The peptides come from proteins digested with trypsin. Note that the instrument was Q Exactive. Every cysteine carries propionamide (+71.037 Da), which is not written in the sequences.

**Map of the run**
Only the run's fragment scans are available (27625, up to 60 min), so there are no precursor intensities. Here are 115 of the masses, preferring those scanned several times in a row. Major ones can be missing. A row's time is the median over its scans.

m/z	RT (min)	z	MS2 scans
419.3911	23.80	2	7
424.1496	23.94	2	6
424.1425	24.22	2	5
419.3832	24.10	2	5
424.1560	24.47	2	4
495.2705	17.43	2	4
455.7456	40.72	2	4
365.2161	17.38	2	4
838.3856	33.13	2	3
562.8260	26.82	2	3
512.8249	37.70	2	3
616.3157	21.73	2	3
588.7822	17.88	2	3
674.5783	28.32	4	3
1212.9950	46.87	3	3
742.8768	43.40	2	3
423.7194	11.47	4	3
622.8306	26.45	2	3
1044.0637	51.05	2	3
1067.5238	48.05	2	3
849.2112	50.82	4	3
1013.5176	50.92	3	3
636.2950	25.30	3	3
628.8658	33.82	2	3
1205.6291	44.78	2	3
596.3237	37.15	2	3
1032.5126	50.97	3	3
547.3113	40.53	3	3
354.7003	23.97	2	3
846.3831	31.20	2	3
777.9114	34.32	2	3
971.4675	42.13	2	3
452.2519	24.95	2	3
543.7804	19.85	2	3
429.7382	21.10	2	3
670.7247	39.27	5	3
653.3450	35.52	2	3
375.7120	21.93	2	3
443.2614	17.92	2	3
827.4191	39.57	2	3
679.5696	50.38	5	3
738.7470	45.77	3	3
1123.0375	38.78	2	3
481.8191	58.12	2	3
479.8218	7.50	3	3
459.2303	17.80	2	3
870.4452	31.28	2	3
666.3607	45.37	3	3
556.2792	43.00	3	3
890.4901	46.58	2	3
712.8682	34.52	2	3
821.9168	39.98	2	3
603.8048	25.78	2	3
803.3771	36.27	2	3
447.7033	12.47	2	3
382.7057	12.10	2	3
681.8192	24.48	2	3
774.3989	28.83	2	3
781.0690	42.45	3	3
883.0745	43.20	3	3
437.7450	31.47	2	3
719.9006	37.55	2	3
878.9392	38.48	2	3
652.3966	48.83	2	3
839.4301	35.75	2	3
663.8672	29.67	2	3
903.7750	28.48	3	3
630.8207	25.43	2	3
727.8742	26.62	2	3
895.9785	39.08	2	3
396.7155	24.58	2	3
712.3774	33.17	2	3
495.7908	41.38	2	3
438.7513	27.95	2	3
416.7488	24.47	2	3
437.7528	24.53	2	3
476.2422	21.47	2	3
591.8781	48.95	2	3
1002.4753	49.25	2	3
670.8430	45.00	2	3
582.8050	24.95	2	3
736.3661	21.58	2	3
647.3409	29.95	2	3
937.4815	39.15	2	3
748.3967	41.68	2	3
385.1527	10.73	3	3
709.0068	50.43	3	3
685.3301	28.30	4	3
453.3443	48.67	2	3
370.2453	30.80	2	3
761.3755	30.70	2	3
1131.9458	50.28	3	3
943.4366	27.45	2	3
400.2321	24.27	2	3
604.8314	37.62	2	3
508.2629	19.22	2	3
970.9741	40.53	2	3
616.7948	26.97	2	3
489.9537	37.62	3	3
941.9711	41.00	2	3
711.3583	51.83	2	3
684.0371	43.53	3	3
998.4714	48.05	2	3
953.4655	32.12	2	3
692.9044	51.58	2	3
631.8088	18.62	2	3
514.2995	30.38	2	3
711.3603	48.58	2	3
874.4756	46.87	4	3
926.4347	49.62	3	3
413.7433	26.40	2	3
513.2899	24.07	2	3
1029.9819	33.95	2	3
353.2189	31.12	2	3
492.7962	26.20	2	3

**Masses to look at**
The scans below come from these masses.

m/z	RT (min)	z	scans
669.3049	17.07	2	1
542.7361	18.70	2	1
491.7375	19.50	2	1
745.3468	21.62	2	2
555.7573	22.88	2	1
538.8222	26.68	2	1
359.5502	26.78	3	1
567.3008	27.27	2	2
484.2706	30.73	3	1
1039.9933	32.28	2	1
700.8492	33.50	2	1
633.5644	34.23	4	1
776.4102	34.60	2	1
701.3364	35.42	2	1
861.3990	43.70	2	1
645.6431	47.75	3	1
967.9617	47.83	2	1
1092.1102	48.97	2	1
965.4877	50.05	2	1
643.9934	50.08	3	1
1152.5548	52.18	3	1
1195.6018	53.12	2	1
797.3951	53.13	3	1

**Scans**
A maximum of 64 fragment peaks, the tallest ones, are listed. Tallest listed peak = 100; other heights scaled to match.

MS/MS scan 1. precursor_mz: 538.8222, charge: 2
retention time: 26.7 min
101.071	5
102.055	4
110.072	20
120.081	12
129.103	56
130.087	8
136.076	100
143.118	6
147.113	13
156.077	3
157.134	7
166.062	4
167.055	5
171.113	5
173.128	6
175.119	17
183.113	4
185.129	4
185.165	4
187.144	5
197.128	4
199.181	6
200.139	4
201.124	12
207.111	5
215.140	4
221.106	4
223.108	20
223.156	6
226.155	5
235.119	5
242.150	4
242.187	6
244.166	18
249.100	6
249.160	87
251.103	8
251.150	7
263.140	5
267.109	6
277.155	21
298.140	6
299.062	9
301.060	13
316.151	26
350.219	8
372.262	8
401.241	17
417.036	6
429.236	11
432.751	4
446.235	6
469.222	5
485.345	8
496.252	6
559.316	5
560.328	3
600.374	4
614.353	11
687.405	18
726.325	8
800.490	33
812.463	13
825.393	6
Matched peaks: y1 at 147.11, y2 at 244.17, y3 at 372.26, y4 at 485.35, y5 at 600.37, y6 at 687.41, y7 at 800.49, b2 at 277.16, y1-H2O at 129.10, y1-NH3 at 130.09, y2-H2O at 226.16, a2 at 249.16, internal LS-CO at 173.13, internal LS-H2O at 183.11, internal LS at 201.12, internal IK at 242.19, internal LSD-H2O at 298.14, internal LSD at 316.15, internal ILSD at 429.24, immonium Y at 136.08
Peptide call: YILSDIKPK
ID confidence: 99%

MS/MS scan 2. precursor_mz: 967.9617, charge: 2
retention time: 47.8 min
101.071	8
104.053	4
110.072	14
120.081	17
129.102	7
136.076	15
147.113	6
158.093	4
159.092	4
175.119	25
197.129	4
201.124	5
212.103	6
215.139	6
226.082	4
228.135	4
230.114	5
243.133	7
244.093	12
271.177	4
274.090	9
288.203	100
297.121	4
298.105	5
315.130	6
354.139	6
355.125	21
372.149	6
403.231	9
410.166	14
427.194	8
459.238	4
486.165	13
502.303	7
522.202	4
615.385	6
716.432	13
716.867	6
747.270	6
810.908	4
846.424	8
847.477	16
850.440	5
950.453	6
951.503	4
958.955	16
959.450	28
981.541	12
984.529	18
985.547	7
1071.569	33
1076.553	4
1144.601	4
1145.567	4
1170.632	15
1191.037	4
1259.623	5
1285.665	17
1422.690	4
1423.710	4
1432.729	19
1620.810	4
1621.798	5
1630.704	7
Matched peaks: y1 at 175.12, y2 at 288.20, y3 at 403.23, y4 at 502.30, y5 at 615.39, y6 at 716.43, y7 at 847.48, y8 at 984.53, y9 at 1071.57, y10 at 1170.63, y11 at 1285.67, y12 at 1432.73, y12++ at 716.87, y14 at 1620.81, y14++ at 810.91, y15++ at 846.42, b2 at 244.09, b3 at 315.13, b4 at 372.15, y1-NH3 at 158.09, y2-NH3 at 271.18, b2-H2O at 226.08, b3-H2O at 297.12, b3-NH3 at 298.11, b4-H2O at 354.14, b4-NH3 at 355.13, b5-NH3 at 486.17, b7-H2O at 747.27, b15-NH3 at 1630.70, a1 at 101.07, precursor-H2O++ at 958.96, precursor-NH3++ at 959.45, internal TI-H2O at 197.13, internal TI at 215.14, immonium M at 104.05, immonium H at 110.07, immonium F at 120.08
Peptide call: QDAGMFDVSHMTIVDLR
ID confidence: 99%

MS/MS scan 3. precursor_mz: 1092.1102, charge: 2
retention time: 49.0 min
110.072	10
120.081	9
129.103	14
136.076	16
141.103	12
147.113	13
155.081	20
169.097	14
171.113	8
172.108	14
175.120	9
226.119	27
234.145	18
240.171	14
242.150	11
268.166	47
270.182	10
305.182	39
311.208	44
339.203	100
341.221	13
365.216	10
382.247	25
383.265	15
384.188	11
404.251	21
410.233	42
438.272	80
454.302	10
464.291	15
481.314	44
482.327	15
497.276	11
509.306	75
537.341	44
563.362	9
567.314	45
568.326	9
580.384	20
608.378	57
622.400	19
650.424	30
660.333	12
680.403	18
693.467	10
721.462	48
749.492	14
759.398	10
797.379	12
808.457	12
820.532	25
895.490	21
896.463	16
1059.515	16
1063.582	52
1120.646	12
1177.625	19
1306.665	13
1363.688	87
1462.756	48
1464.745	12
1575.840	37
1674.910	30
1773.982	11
Matched peaks: y1 at 147.11, y2 at 234.15, y3 at 305.18, y4 at 404.25, y5 at 567.31, y6 at 680.40, y7 at 808.46, y8 at 895.49, y10 at 1063.58, y11 at 1177.63, y12 at 1306.67, y13 at 1363.69, y14 at 1462.76, y15 at 1575.84, y16 at 1674.91, y17 at 1773.98, b2 at 169.10, b3 at 226.12, b4 at 339.20, b6 at 509.31, b7 at 608.38, b8 at 721.46, b9 at 820.53, b12 at 1120.65, y1-H2O at 129.10, a2 at 141.10, a4 at 311.21, a6 at 481.31, a7 at 580.38, a8 at 693.47, internal PG at 155.08, internal GL at 171.11, internal QI at 242.15, internal PGL at 268.17, internal AVV at 270.18, internal GLAV at 341.22, internal LAVV at 383.27, internal PASQ at 384.19, internal PGLAV at 438.27, internal PASQI at 497.28, internal PGLAVV at 537.34, internal PASQIY at 660.33, immonium Y at 136.08
Peptide call: APGLAVVLVGENPASQIYVASK
ID confidence: 99%

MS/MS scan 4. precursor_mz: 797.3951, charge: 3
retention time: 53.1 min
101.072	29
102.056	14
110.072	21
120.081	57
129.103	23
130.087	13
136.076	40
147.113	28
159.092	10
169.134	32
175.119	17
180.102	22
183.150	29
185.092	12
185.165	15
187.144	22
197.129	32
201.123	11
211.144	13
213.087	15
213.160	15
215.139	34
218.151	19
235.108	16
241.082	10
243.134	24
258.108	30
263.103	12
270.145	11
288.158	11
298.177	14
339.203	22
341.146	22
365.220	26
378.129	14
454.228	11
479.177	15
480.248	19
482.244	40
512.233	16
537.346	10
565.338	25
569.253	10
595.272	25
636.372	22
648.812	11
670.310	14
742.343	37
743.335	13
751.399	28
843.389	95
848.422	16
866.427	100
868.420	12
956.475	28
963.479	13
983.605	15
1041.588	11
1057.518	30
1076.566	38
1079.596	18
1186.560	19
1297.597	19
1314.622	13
Matched peaks: y1 at 147.11, y2 at 218.15, y3 at 365.22, y4 at 480.25, y5 at 595.27, y6 at 742.34, y7 at 843.39, y8 at 956.48, y9 at 1057.52, y10 at 1186.56, y11 at 1314.62, b2 at 197.13, b3 at 298.18, b6 at 565.34, b7 at 636.37, b8 at 751.40, b9 at 866.43, b10 at 963.48, b11 at 1076.57, y1-H2O at 129.10, y1-NH3 at 130.09, y2-NH3 at 201.12, y11-NH3 at 1297.60, y11-H2O++ at 648.81, b9-H2O at 848.42, a2 at 169.13, internal PL-CO at 183.15, internal DP-CO at 185.09, internal TI-CO at 187.14, internal PL at 211.14, internal DP at 213.09, internal TI at 215.14, internal FD-CO at 235.11, internal QE at 258.11, internal FD at 263.10, internal PIQ at 339.20, internal FDD at 378.13, internal DPIQ at 454.23, internal TFDD at 479.18, internal PLADD at 512.23, immonium Q at 101.07, immonium E at 102.06, immonium F at 120.08
Peptide call: PVTGPLADDPIQETITFDDFAK
ID confidence: 99%

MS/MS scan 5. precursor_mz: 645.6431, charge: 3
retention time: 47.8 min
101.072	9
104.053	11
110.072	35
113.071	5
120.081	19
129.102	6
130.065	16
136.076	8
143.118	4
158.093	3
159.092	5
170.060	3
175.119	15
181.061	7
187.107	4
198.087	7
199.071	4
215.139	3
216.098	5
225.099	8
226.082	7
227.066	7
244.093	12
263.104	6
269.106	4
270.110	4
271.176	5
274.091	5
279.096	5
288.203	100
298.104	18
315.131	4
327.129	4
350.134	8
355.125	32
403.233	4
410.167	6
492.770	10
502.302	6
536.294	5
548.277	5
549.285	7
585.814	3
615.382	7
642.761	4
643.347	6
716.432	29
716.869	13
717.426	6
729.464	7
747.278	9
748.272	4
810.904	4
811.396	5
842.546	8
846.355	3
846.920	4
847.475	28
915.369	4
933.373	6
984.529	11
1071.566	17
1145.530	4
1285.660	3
Same neutral mass as scan 2, in a different charge state and at about the same time. The peaks in common include that scan's y5, y6, y7, y8, y9, y11, y12++ and y14++.
Matched peaks: y1 at 175.12, y2 at 288.20, y3 at 403.23, y4 at 502.30, y5 at 615.38, y6 at 716.43, y7 at 847.48, y8 at 984.53, y8++ at 492.77, y9 at 1071.57, y10++ at 585.81, y11 at 1285.66, y12++ at 716.87, y14++ at 810.90, b2 at 244.09, b3 at 315.13, y1-NH3 at 158.09, y2-NH3 at 271.18, b2-H2O at 226.08, b2-NH3 at 227.07, b3-NH3 at 298.10, b4-NH3 at 355.13, b7-H2O at 747.28, b7-NH3 at 748.27, b8-H2O at 846.36, b9-H2O at 933.37, a1 at 101.07, a2 at 216.10, internal VS at 187.11, internal TI at 215.14, internal SH at 225.10, internal FD at 263.10, internal HM at 269.11, immonium M at 104.05, immonium H at 110.07, immonium F at 120.08
Peptide call: QDAGMFDVSHMTIVDLR
ID confidence: 99%

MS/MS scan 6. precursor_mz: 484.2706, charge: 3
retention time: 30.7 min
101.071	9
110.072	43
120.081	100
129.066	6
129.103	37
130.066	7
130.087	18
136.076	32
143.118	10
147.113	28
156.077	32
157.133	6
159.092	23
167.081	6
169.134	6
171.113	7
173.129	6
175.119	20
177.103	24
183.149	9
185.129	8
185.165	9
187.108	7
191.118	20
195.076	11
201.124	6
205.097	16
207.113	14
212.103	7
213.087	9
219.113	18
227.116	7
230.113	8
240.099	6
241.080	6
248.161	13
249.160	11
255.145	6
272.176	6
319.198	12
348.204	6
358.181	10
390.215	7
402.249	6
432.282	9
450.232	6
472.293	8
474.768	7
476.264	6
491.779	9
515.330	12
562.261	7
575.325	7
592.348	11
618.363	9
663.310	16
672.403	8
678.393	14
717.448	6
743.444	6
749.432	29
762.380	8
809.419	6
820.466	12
Matched peaks: no assignments
Peptide call: no reliable match

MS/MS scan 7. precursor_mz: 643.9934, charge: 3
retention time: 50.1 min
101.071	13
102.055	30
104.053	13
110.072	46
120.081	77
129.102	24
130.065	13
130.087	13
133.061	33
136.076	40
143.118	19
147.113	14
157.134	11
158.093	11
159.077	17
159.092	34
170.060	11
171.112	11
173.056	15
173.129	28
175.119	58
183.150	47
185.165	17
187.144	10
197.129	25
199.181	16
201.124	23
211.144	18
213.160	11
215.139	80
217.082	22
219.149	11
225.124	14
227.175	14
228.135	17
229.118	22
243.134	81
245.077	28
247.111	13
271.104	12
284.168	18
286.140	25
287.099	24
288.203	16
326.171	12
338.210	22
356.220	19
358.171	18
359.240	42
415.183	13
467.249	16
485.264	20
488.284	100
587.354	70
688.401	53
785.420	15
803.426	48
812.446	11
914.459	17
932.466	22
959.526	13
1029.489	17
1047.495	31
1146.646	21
Matched peaks: y1 at 175.12, y2 at 288.20, y3 at 359.24, y4 at 488.28, y5 at 587.35, y6 at 688.40, y7 at 803.43, y8 at 932.47, y9 at 1047.50, b2 at 243.13, b3 at 356.22, b4 at 485.26, y1-NH3 at 158.09, y7-H2O at 785.42, y8-H2O at 914.46, y9-H2O at 1029.49, b2-H2O at 225.12, b3-H2O at 338.21, b4-H2O at 467.25, a1 at 102.06, a2 at 215.14, internal GL-CO at 143.12, internal GL at 171.11, internal DG at 173.06, internal TV-CO at 173.13, internal LL-CO at 199.18, internal TV at 201.12, internal DT at 217.08, internal LL at 227.18, internal ID at 229.12, internal DE at 245.08, internal IDG at 286.14, internal EIDG at 415.18
Peptide call: ELLEIDGLDEDTVEALR
ID confidence: 99%

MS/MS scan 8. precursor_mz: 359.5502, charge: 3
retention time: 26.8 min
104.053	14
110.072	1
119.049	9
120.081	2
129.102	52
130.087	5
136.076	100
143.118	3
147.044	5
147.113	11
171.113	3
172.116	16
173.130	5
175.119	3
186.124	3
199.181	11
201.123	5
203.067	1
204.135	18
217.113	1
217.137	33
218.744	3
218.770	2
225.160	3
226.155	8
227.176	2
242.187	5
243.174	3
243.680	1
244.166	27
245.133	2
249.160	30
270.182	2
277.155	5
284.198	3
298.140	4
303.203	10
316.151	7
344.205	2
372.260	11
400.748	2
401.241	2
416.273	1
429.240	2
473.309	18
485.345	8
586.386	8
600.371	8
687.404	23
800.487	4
Same neutral mass as scan 1, in a different charge state and at about the same time. Recurring here: that scan's b2, y1, y2, y3, y4, y5, y6 and y7.
Matched peaks: y1 at 147.11, y2 at 244.17, y3 at 372.26, y4 at 485.35, y4++ at 243.17, y5 at 600.37, y6 at 687.40, y6++ at 344.21, y7 at 800.49, y7++ at 400.75, b2 at 277.16, y1-H2O at 129.10, y1-NH3 at 130.09, y2-H2O at 226.16, a2 at 249.16, internal LS-CO at 173.13, internal IL-CO at 199.18, internal LS at 201.12, internal SD at 203.07, internal IL at 227.18, internal IK at 242.19, internal LSD-H2O at 298.14, internal LSD at 316.15, immonium Y at 136.08
Peptide call: YILSDIKPK
ID confidence: 99%

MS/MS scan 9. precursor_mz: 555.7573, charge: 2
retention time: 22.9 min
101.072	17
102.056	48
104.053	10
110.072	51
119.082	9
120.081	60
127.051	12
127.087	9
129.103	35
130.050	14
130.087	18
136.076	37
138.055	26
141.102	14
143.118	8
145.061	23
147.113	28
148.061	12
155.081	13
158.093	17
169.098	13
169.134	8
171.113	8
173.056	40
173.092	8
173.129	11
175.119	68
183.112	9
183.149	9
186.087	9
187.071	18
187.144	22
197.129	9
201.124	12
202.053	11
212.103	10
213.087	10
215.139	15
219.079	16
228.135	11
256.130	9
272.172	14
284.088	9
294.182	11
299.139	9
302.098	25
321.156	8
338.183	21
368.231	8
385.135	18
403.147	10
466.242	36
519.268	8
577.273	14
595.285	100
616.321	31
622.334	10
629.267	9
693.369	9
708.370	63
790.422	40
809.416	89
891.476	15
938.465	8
Matched peaks: y1 at 175.12, y2 at 338.18, y3 at 466.24, y4 at 595.29, y5 at 708.37, y6 at 809.42, y7 at 938.47, b2 at 173.06, b3 at 302.10, b4 at 403.15, y1-NH3 at 158.09, y2-NH3 at 321.16, y4-H2O at 577.27, b3-H2O at 284.09, b4-H2O at 385.14, a2 at 145.06, internal GE at 187.07, internal TL-CO at 187.14, internal TL-H2O at 197.13, internal TL at 215.14, immonium Q at 101.07, immonium E at 102.06, immonium Y at 136.08
Peptide call: DGETLEQYR
ID confidence: 99%

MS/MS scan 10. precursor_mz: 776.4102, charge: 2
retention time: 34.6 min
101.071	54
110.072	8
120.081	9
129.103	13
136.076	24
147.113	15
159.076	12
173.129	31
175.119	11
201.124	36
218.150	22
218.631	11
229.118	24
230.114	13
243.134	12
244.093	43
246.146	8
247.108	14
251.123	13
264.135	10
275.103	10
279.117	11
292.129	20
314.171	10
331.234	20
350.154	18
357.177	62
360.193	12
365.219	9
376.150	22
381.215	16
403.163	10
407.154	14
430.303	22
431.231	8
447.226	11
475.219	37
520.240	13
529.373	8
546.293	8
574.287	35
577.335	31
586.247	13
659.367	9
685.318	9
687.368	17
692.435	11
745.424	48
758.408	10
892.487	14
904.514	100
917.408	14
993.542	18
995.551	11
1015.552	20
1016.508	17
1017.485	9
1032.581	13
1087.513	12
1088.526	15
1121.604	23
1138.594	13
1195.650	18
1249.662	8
Matched peaks: y1 at 147.11, y2 at 218.15, y3 at 331.23, y4 at 430.30, y5 at 529.37, y6 at 692.44, y8 at 904.51, y9 at 1032.58, b2 at 229.12, b3 at 357.18, b4 at 520.24, y1-H2O at 129.10, y9-NH3 at 1015.55, a2 at 201.12, internal PDY at 376.15, internal DQY at 407.15, internal PDYV at 475.22, internal PDYVV at 574.29, internal PDYVVL at 687.37, immonium Q at 101.07, immonium Y at 136.08
Peptide call: IDQYQPDYVVLAK
ID confidence: 99%

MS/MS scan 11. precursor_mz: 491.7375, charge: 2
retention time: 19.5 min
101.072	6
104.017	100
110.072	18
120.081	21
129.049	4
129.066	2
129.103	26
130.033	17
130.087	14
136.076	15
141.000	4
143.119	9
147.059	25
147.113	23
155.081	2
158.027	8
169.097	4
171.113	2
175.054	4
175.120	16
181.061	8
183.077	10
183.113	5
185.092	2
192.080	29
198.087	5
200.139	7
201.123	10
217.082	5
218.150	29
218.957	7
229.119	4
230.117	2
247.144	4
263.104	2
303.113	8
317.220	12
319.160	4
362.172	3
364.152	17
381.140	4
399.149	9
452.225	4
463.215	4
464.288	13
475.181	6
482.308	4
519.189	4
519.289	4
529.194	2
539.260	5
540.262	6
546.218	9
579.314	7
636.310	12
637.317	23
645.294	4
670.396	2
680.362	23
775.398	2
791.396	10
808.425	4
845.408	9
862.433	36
Matched peaks: y1 at 147.11, y2 at 218.15, y3 at 317.22, y4 at 464.29, y5 at 579.31, y6 at 680.36, y7 at 808.43, b2 at 303.11, b4 at 519.19, y1-H2O at 129.10, y1-NH3 at 130.09, y2-H2O at 200.14, y2-NH3 at 201.12, y7-NH3 at 791.40, a1 at 147.06, internal DFV at 362.17, internal TDF at 364.15, immonium Q at 101.07, immonium F at 120.08
Peptide call: CQTDFVAK
ID confidence: 99%

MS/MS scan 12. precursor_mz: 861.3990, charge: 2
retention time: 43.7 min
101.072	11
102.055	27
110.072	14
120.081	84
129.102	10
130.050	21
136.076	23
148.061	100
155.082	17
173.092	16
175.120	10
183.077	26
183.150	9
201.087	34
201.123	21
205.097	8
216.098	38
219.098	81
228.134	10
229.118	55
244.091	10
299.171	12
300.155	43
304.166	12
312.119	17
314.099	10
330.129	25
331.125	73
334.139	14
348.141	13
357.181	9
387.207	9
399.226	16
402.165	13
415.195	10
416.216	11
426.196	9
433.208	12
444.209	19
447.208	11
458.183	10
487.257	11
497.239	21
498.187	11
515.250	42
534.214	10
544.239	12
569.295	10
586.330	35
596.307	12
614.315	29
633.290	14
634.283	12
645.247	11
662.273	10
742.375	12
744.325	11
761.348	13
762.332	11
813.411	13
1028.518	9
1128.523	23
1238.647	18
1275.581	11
Matched peaks: y1 at 148.06, y2 at 219.10, y3 at 348.14, y4 at 447.21, b2 at 216.10, b3 at 331.13, b4 at 444.21, b5 at 515.25, b6 at 614.32, b7 at 742.38, b8 at 813.41, b11 at 1128.52, b12 at 1275.58, y1-H2O at 130.05, y2-H2O at 201.09, y3-H2O at 330.13, y6-H2O at 633.29, y7-H2O at 762.33, b3-NH3 at 314.10, b4-H2O at 426.20, b5-H2O at 497.24, b6-H2O at 596.31, a4 at 416.22, internal DL-CO at 201.12, internal GF at 205.10, internal VQ at 228.13, internal DL at 229.12, internal QD at 244.09, internal AVQ at 299.17, internal DLA at 300.16, internal GFV at 304.17, internal EGF at 334.14, internal DLAV at 399.23, internal EGFV at 433.21, immonium Q at 101.07, immonium E at 102.06, immonium F at 120.08
Peptide call: SQDLAVQAEEGFVEAE
ID confidence: 99%

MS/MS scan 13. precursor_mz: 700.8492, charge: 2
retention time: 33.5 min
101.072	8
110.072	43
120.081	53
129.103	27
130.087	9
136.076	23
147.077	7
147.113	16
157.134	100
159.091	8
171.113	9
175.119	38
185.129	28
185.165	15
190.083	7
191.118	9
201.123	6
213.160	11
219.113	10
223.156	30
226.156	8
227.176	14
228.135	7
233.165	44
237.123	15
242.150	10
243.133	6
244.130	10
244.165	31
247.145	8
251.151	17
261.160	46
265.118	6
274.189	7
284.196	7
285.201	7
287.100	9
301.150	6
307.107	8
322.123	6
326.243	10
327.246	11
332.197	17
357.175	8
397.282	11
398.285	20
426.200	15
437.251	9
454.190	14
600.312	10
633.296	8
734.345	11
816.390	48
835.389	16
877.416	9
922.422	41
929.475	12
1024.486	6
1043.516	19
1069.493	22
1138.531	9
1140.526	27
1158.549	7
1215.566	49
Matched peaks: y1 at 175.12, y6 at 633.30, y7 at 734.35, y8 at 835.39, y9 at 922.42, y10 at 1069.49, y11 at 1140.53, b2 at 261.16, b3 at 332.20, a2 at 233.17, immonium F at 120.08
Peptide call: LFAFSTTTNGGER
ID confidence: 90%

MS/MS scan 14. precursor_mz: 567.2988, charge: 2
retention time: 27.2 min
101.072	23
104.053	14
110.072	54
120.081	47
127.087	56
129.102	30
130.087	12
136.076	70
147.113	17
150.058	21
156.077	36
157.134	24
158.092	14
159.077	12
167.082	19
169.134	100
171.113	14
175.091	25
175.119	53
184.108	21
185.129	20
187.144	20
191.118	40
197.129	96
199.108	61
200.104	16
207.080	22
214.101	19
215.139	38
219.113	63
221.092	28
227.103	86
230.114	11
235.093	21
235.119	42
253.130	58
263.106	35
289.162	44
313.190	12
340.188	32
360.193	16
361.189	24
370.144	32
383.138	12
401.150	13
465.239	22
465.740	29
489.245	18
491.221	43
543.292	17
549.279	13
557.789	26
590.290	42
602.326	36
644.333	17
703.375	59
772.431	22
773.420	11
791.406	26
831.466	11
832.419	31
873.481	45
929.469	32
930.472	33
Matched peaks: y1 at 175.12, y4 at 489.25, y5 at 602.33, y7 at 772.43, y8 at 873.48, y1-NH3 at 158.09, b4-NH3 at 401.15, a1 at 101.07, precursor-H2O++ at 557.79, immonium M at 104.05
Peptide call: QMTGLLQGER via the M+1 peak
ID confidence: 90%

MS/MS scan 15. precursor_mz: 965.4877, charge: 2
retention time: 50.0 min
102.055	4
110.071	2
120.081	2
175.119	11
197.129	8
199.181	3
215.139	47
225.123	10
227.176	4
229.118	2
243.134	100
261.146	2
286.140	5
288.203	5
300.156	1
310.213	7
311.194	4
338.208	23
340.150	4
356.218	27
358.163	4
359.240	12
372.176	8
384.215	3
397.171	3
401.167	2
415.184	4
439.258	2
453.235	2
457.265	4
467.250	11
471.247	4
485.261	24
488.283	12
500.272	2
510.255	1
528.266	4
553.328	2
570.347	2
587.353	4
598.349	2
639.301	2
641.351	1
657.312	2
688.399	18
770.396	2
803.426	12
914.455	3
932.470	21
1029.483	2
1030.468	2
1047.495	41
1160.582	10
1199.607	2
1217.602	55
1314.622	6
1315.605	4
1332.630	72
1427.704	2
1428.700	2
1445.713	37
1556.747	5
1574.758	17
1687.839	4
Same neutral mass as scan 7, in a different charge state and at about the same time. The peaks in common include that scan's y2, y3, y4, y5, y6, y7, y8 and y9.
Matched peaks: y1 at 175.12, y2 at 288.20, y3 at 359.24, y4 at 488.28, y5 at 587.35, y6 at 688.40, y7 at 803.43, y8 at 932.47, y9 at 1047.50, y10 at 1160.58, y11 at 1217.60, y12 at 1332.63, y13 at 1445.71, y14 at 1574.76, y15 at 1687.84, b2 at 243.13, b3 at 356.22, b4 at 485.26, b5 at 598.35, b7 at 770.40, y8-H2O at 914.46, y9-H2O at 1029.48, y9-NH3 at 1030.47, y12-H2O at 1314.62, y12-NH3 at 1315.61, y13-H2O at 1427.70, y14-H2O at 1556.75, b2-H2O at 225.12, b3-H2O at 338.21, b4-H2O at 467.25, a1 at 102.06, a2 at 215.14, a4 at 457.27, a5 at 570.35, internal LL-CO at 199.18, internal LL at 227.18, internal ID at 229.12, internal IDG at 286.14, internal VEA at 300.16, internal EID-H2O at 340.15, internal EID at 358.16, internal DGLD at 401.17, internal EIDG at 415.18, internal LEID at 471.25, y13-H2O 13C at 1428.70
Peptide call: ELLEIDGLDEDTVEALR
ID confidence: 99%

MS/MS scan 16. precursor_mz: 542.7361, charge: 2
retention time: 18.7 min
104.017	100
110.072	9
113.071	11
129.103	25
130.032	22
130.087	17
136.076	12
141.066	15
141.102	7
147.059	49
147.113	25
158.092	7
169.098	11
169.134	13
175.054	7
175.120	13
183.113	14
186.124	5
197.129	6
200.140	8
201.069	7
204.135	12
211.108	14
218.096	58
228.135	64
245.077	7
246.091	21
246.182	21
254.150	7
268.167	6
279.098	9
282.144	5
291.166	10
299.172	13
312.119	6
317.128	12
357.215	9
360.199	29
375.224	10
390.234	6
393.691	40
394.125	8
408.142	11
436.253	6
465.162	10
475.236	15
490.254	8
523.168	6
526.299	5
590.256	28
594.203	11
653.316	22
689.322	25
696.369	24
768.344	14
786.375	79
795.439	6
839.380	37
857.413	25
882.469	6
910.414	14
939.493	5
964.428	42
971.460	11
Matched peaks: y1 at 147.11, y2 at 246.18, y3 at 375.22, y4 at 490.25, y5 at 653.32, y6 at 768.34, y7 at 839.38, y8 at 910.41, b2 at 246.09, b3 at 317.13, y1-H2O at 129.10, y1-NH3 at 130.09, y3-H2O at 357.22, a1 at 147.06, a2 at 218.10, internal DYD at 394.13, internal YDE at 408.14, internal ADYD at 465.16, internal DYDE at 523.17, immonium Y at 136.08
Peptide call: CAADYDEVK
ID confidence: 99%

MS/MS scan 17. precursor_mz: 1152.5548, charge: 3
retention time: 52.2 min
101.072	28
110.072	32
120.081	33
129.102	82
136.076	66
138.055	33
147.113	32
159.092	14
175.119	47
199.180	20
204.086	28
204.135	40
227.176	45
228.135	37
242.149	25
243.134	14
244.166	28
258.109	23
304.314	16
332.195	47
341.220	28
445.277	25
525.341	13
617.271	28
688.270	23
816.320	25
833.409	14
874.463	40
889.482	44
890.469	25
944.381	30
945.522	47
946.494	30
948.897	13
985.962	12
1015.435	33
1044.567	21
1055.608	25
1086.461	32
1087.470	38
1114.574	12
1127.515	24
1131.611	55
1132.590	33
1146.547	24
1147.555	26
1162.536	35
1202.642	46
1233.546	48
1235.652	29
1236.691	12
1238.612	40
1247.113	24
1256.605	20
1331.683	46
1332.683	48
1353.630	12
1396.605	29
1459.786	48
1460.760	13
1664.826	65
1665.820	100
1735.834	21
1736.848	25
Matched peaks: y1 at 147.11, y2 at 204.14, y3 at 332.20, y4 at 445.28, y8 at 874.46, y10 at 1044.57, y11 at 1131.61, y12 at 1202.64, y13 at 1331.68, y14 at 1459.79, b6 at 688.27, b7 at 816.32, b8 at 944.38, b9 at 1015.44, b10 at 1086.46, b11 at 1233.55, b11++ at 617.27, b12 at 1396.61, b16++ at 948.90, b20++ at 1162.54, y1-H2O at 129.10, y11-NH3 at 1114.57, y23-H2O++ at 1247.11, precursor-NH3+++ at 1146.55, internal QL at 242.15, internal IE at 243.13, internal EQ at 258.11, immonium Q at 101.07, immonium H at 110.07, immonium F at 120.08, immonium Y at 136.08, b10 13C at 1087.47, y13 13C at 1332.68
Peptide call: YGENSHQQAAFYIEEEVKEASVATAEQLQGK via the M+1 peak
ID confidence: 99%

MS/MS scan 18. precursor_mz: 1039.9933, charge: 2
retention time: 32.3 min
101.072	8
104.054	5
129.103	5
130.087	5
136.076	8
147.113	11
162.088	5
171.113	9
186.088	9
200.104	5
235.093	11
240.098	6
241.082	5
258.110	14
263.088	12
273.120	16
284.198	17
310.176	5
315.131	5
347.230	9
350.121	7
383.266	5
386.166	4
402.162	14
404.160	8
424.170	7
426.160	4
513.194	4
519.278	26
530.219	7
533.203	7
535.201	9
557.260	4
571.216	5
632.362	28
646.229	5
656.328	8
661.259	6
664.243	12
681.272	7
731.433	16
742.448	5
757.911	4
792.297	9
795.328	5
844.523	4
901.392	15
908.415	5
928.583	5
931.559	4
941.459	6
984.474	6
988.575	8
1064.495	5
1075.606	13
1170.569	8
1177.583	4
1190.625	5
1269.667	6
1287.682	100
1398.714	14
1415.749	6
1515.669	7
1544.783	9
Matched peaks: y1 at 147.11, y3 at 347.23, y5 at 519.28, y6 at 632.36, y7 at 731.43, y8 at 844.52, y10 at 988.58, y11 at 1075.61, y12 at 1190.63, y13 at 1287.68, y14 at 1415.75, y15 at 1544.78, b2 at 263.09, b3 at 350.12, b5 at 535.20, b6 at 664.24, b7 at 792.30, y1-H2O at 129.10, y1-NH3 at 130.09, y13-H2O at 1269.67, y14-NH3 at 1398.71, b6-H2O at 646.23, a2 at 235.09, internal LG at 171.11, internal GQ at 186.09, internal QE-H2O at 240.10, internal QE at 258.11, internal SGQ at 273.12, internal GQE at 315.13, internal IVLG at 383.27, internal QEQ at 386.17, internal SGQE at 402.16, internal MSGQ at 404.16, internal PDSGSI at 557.26, immonium Q at 101.07, immonium M at 104.05
Peptide call: MMSGQEQPDSGSIVLGDTVK
ID confidence: 99%

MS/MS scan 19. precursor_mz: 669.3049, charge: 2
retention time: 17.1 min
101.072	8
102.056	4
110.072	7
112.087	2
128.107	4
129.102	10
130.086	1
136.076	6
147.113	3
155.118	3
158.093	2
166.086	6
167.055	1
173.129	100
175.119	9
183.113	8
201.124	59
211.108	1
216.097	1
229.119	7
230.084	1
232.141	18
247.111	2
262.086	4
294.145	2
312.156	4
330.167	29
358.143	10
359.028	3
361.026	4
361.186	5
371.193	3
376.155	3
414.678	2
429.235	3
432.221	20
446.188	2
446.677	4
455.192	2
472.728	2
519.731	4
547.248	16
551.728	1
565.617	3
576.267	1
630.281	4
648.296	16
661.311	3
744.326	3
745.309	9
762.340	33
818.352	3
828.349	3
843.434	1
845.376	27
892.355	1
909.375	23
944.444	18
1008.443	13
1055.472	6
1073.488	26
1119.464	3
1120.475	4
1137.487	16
Matched peaks: y1 at 175.12, y2 at 232.14, y3 at 361.19, y4 at 432.22, y5 at 547.25, y6 at 648.30, y7 at 762.34, y8 at 909.38, y8++ at 455.19, y9 at 1008.44, y10 at 1137.49, b2 at 201.12, b3 at 330.17, b4 at 429.24, b5 at 576.27, y1-NH3 at 158.09, y6-H2O at 630.28, y7-H2O at 744.33, y7-NH3 at 745.31, y8-CH4SO at 845.38, y8-NH3 at 892.36, y8-H2O++ at 446.19, y8-NH3++ at 446.68, y9-CH4SO at 944.44, y10-CH4SO at 1073.49, b2-H2O at 183.11, b3-H2O at 312.16, a2 at 173.13, internal VE-H2O at 211.11, internal NT at 216.10, internal VE at 229.12, internal VM(ox) at 247.11, internal M(ox)N at 262.09, internal EVM(ox)-H2O at 358.14, internal EVM(ox) at 376.16, immonium E at 102.06, immonium R-NH3 at 112.09
Peptide call: TVEVM(ox)NTDAEGR
ID confidence: 99%

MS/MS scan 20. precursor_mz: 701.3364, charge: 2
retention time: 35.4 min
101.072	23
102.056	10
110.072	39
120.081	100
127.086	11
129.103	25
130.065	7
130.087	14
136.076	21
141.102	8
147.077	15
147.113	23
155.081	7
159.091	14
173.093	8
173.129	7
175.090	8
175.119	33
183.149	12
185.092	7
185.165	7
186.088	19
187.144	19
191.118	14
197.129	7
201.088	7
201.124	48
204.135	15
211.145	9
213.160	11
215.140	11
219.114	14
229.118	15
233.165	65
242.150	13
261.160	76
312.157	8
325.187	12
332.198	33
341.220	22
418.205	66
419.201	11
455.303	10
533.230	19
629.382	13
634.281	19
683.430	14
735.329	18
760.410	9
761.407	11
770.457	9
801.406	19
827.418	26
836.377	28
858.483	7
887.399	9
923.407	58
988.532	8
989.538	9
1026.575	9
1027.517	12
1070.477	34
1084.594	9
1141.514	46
Relative to scan 13, the neutral mass is about 0.97 Da heavier. Shared peaks include that scan's b2, b3 and y1. Shifted by that mass: that scan's y6 to 634.28, y7 to 735.33, y8 to 836.38, y9 to 923.41, y10 to 1070.48.
Matched peaks: y1 at 175.12, y4 at 418.21, y5 at 533.23, y6 at 634.28, y7 at 735.33, y8 at 836.38, y9 at 923.41, y10 at 1070.48, y11 at 1141.51, b2 at 261.16, b3 at 332.20, a2 at 233.17, internal FA-CO at 191.12, internal FA at 219.11, immonium E at 102.06, immonium F at 120.08
Peptide call: LFAFSTTTN(deam)GGER
ID confidence: 99%

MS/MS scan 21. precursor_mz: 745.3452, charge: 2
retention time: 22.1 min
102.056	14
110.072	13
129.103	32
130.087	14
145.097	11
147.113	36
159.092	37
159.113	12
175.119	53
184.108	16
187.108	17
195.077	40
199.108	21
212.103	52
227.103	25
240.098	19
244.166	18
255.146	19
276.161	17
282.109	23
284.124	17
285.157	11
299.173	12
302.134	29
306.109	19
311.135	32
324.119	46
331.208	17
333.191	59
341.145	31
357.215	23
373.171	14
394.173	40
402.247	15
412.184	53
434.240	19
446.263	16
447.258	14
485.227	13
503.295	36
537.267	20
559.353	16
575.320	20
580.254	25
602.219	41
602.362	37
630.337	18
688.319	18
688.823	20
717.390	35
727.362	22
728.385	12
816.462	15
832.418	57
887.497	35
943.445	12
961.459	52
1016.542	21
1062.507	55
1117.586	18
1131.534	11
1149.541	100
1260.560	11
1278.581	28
Matched peaks: y1 at 175.12, y3 at 331.21, y4 at 402.25, y5 at 503.30, y6 at 602.36, y7 at 717.39, y8 at 832.42, y9 at 961.46, y10 at 1062.51, y11 at 1149.54, y12 at 1278.58, y13++ at 688.32, b2 at 212.10, b3 at 341.15, y9-H2O at 943.45, y11-H2O at 1131.53, y12-H2O at 1260.56, b2-NH3 at 195.08, b3-NH3 at 324.12, a2 at 184.11, internal PE-CO at 199.11, internal PE at 227.10, immonium E at 102.06, y13++ 13C at 688.82
Peptide call: NPESTEDDVTAGVR
ID confidence: 99%

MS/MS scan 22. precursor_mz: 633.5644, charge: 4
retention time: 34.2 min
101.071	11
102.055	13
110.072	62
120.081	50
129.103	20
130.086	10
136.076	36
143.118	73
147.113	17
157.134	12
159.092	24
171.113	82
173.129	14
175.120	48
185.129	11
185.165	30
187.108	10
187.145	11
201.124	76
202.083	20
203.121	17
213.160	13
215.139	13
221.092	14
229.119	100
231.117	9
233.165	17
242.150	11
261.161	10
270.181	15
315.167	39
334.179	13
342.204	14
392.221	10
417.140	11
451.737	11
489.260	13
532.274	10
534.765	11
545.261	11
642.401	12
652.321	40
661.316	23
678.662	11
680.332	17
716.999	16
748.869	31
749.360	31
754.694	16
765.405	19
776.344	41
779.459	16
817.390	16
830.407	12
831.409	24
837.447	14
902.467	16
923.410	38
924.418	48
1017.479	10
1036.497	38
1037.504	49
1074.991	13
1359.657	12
Matched peaks: y1 at 175.12, y3 at 489.26, y4 at 652.32, y5 at 765.41, y6 at 902.47, y6++ at 451.74, y11 at 1359.66, y11++ at 680.33, y12++ at 748.87, y13++ at 817.39, y13+++ at 545.26, y16++ at 1017.48, y16+++ at 678.66, y17++ at 1074.99, y17+++ at 717.00, y18+++ at 754.69, b2 at 171.11, b3 at 270.18, a2 at 143.12, internal DWD at 417.14, immonium Q at 101.07, immonium H at 110.07, immonium Y at 136.08, immonium W at 159.09
Peptide call: VAVLDWDVHHGNGTQHIYWQR
ID confidence: 50%
Also possible: VAVIDWDVHHGNGTQHIYWQR (confidence 50%)
The I/L forms fit the peaks equally well.

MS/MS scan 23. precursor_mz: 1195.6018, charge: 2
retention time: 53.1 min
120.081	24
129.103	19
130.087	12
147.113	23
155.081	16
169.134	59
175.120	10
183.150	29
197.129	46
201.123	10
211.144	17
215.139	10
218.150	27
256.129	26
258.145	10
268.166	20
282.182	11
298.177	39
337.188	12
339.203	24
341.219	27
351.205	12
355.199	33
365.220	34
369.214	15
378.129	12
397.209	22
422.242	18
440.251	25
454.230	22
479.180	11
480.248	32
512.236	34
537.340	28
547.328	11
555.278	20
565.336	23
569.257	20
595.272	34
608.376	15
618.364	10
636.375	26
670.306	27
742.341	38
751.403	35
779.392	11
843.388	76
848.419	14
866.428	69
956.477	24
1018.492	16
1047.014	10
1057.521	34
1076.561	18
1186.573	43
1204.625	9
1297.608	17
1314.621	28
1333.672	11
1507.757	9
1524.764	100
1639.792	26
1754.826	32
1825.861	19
The same neutral mass as scan 4, in a different charge state and at about the same time. The peaks in common include that scan's y4, y5, y6, y7, y8, y9, y10 and y11.
Matched peaks: y1 at 147.11, y2 at 218.15, y3 at 365.22, y4 at 480.25, y5 at 595.27, y6 at 742.34, y7 at 843.39, y8 at 956.48, y9 at 1057.52, y10 at 1186.57, y11 at 1314.62, y13 at 1524.76, y14 at 1639.79, y15 at 1754.83, y16 at 1825.86, y18++ at 1018.49, y19++ at 1047.01, b2 at 197.13, b3 at 298.18, b4 at 355.20, b6 at 565.34, b7 at 636.38, b8 at 751.40, b9 at 866.43, b11 at 1076.56, b12 at 1204.63, b13 at 1333.67, y1-H2O at 129.10, y1-NH3 at 130.09, y2-NH3 at 201.12, y11-NH3 at 1297.61, b4-H2O at 337.19, b6-H2O at 547.33, b7-H2O at 618.36, b9-H2O at 848.42, a2 at 169.13, a6 at 537.34, a7 at 608.38, internal GP at 155.08, internal PL-CO at 183.15, internal PL at 211.14, internal TI at 215.14, internal TGP at 256.13, internal VTG at 258.15, internal GPL at 268.17, internal PLA at 282.18, internal PIQ at 339.20, internal TGPL at 369.21, internal FDD at 378.13, internal PLAD at 397.21, internal DPIQ at 454.23, internal TFDD at 479.18, internal PLADD at 512.24, immonium F at 120.08
Peptide call: PVTGPLADDPIQETITFDDFAK
ID confidence: 99%

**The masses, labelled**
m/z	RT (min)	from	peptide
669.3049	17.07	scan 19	TVEVM(ox)NTDAEGR
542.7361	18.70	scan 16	CAADYDEVK
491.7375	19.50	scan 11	CQTDFVAK
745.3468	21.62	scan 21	NPESTEDDVTAGVR
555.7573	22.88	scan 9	DGETLEQYR
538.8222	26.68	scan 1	YILSDIKPK
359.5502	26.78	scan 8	YILSDIKPK
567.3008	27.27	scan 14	QMTGLLQGER via the M+1 peak
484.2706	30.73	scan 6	unlabelled
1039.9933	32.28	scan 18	MMSGQEQPDSGSIVLGDTVK
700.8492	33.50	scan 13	LFAFSTTTNGGER
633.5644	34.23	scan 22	VAVLDWDVHHGNGTQHIYWQR (I or L uncertain)
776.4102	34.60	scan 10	IDQYQPDYVVLAK
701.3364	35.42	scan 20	LFAFSTTTN(deam)GGER
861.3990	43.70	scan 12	SQDLAVQAEEGFVEAE
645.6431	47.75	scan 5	QDAGMFDVSHMTIVDLR
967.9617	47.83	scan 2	QDAGMFDVSHMTIVDLR
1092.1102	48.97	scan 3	APGLAVVLVGENPASQIYVASK
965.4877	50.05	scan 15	ELLEIDGLDEDTVEALR
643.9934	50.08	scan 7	ELLEIDGLDEDTVEALR
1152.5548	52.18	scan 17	YGENSHQQAAFYIEEEVKEASVATAEQLQGK via the M+1 peak
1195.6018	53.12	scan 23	PVTGPLADDPIQETITFDDFAK
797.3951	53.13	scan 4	PVTGPLADDPIQETITFDDFAK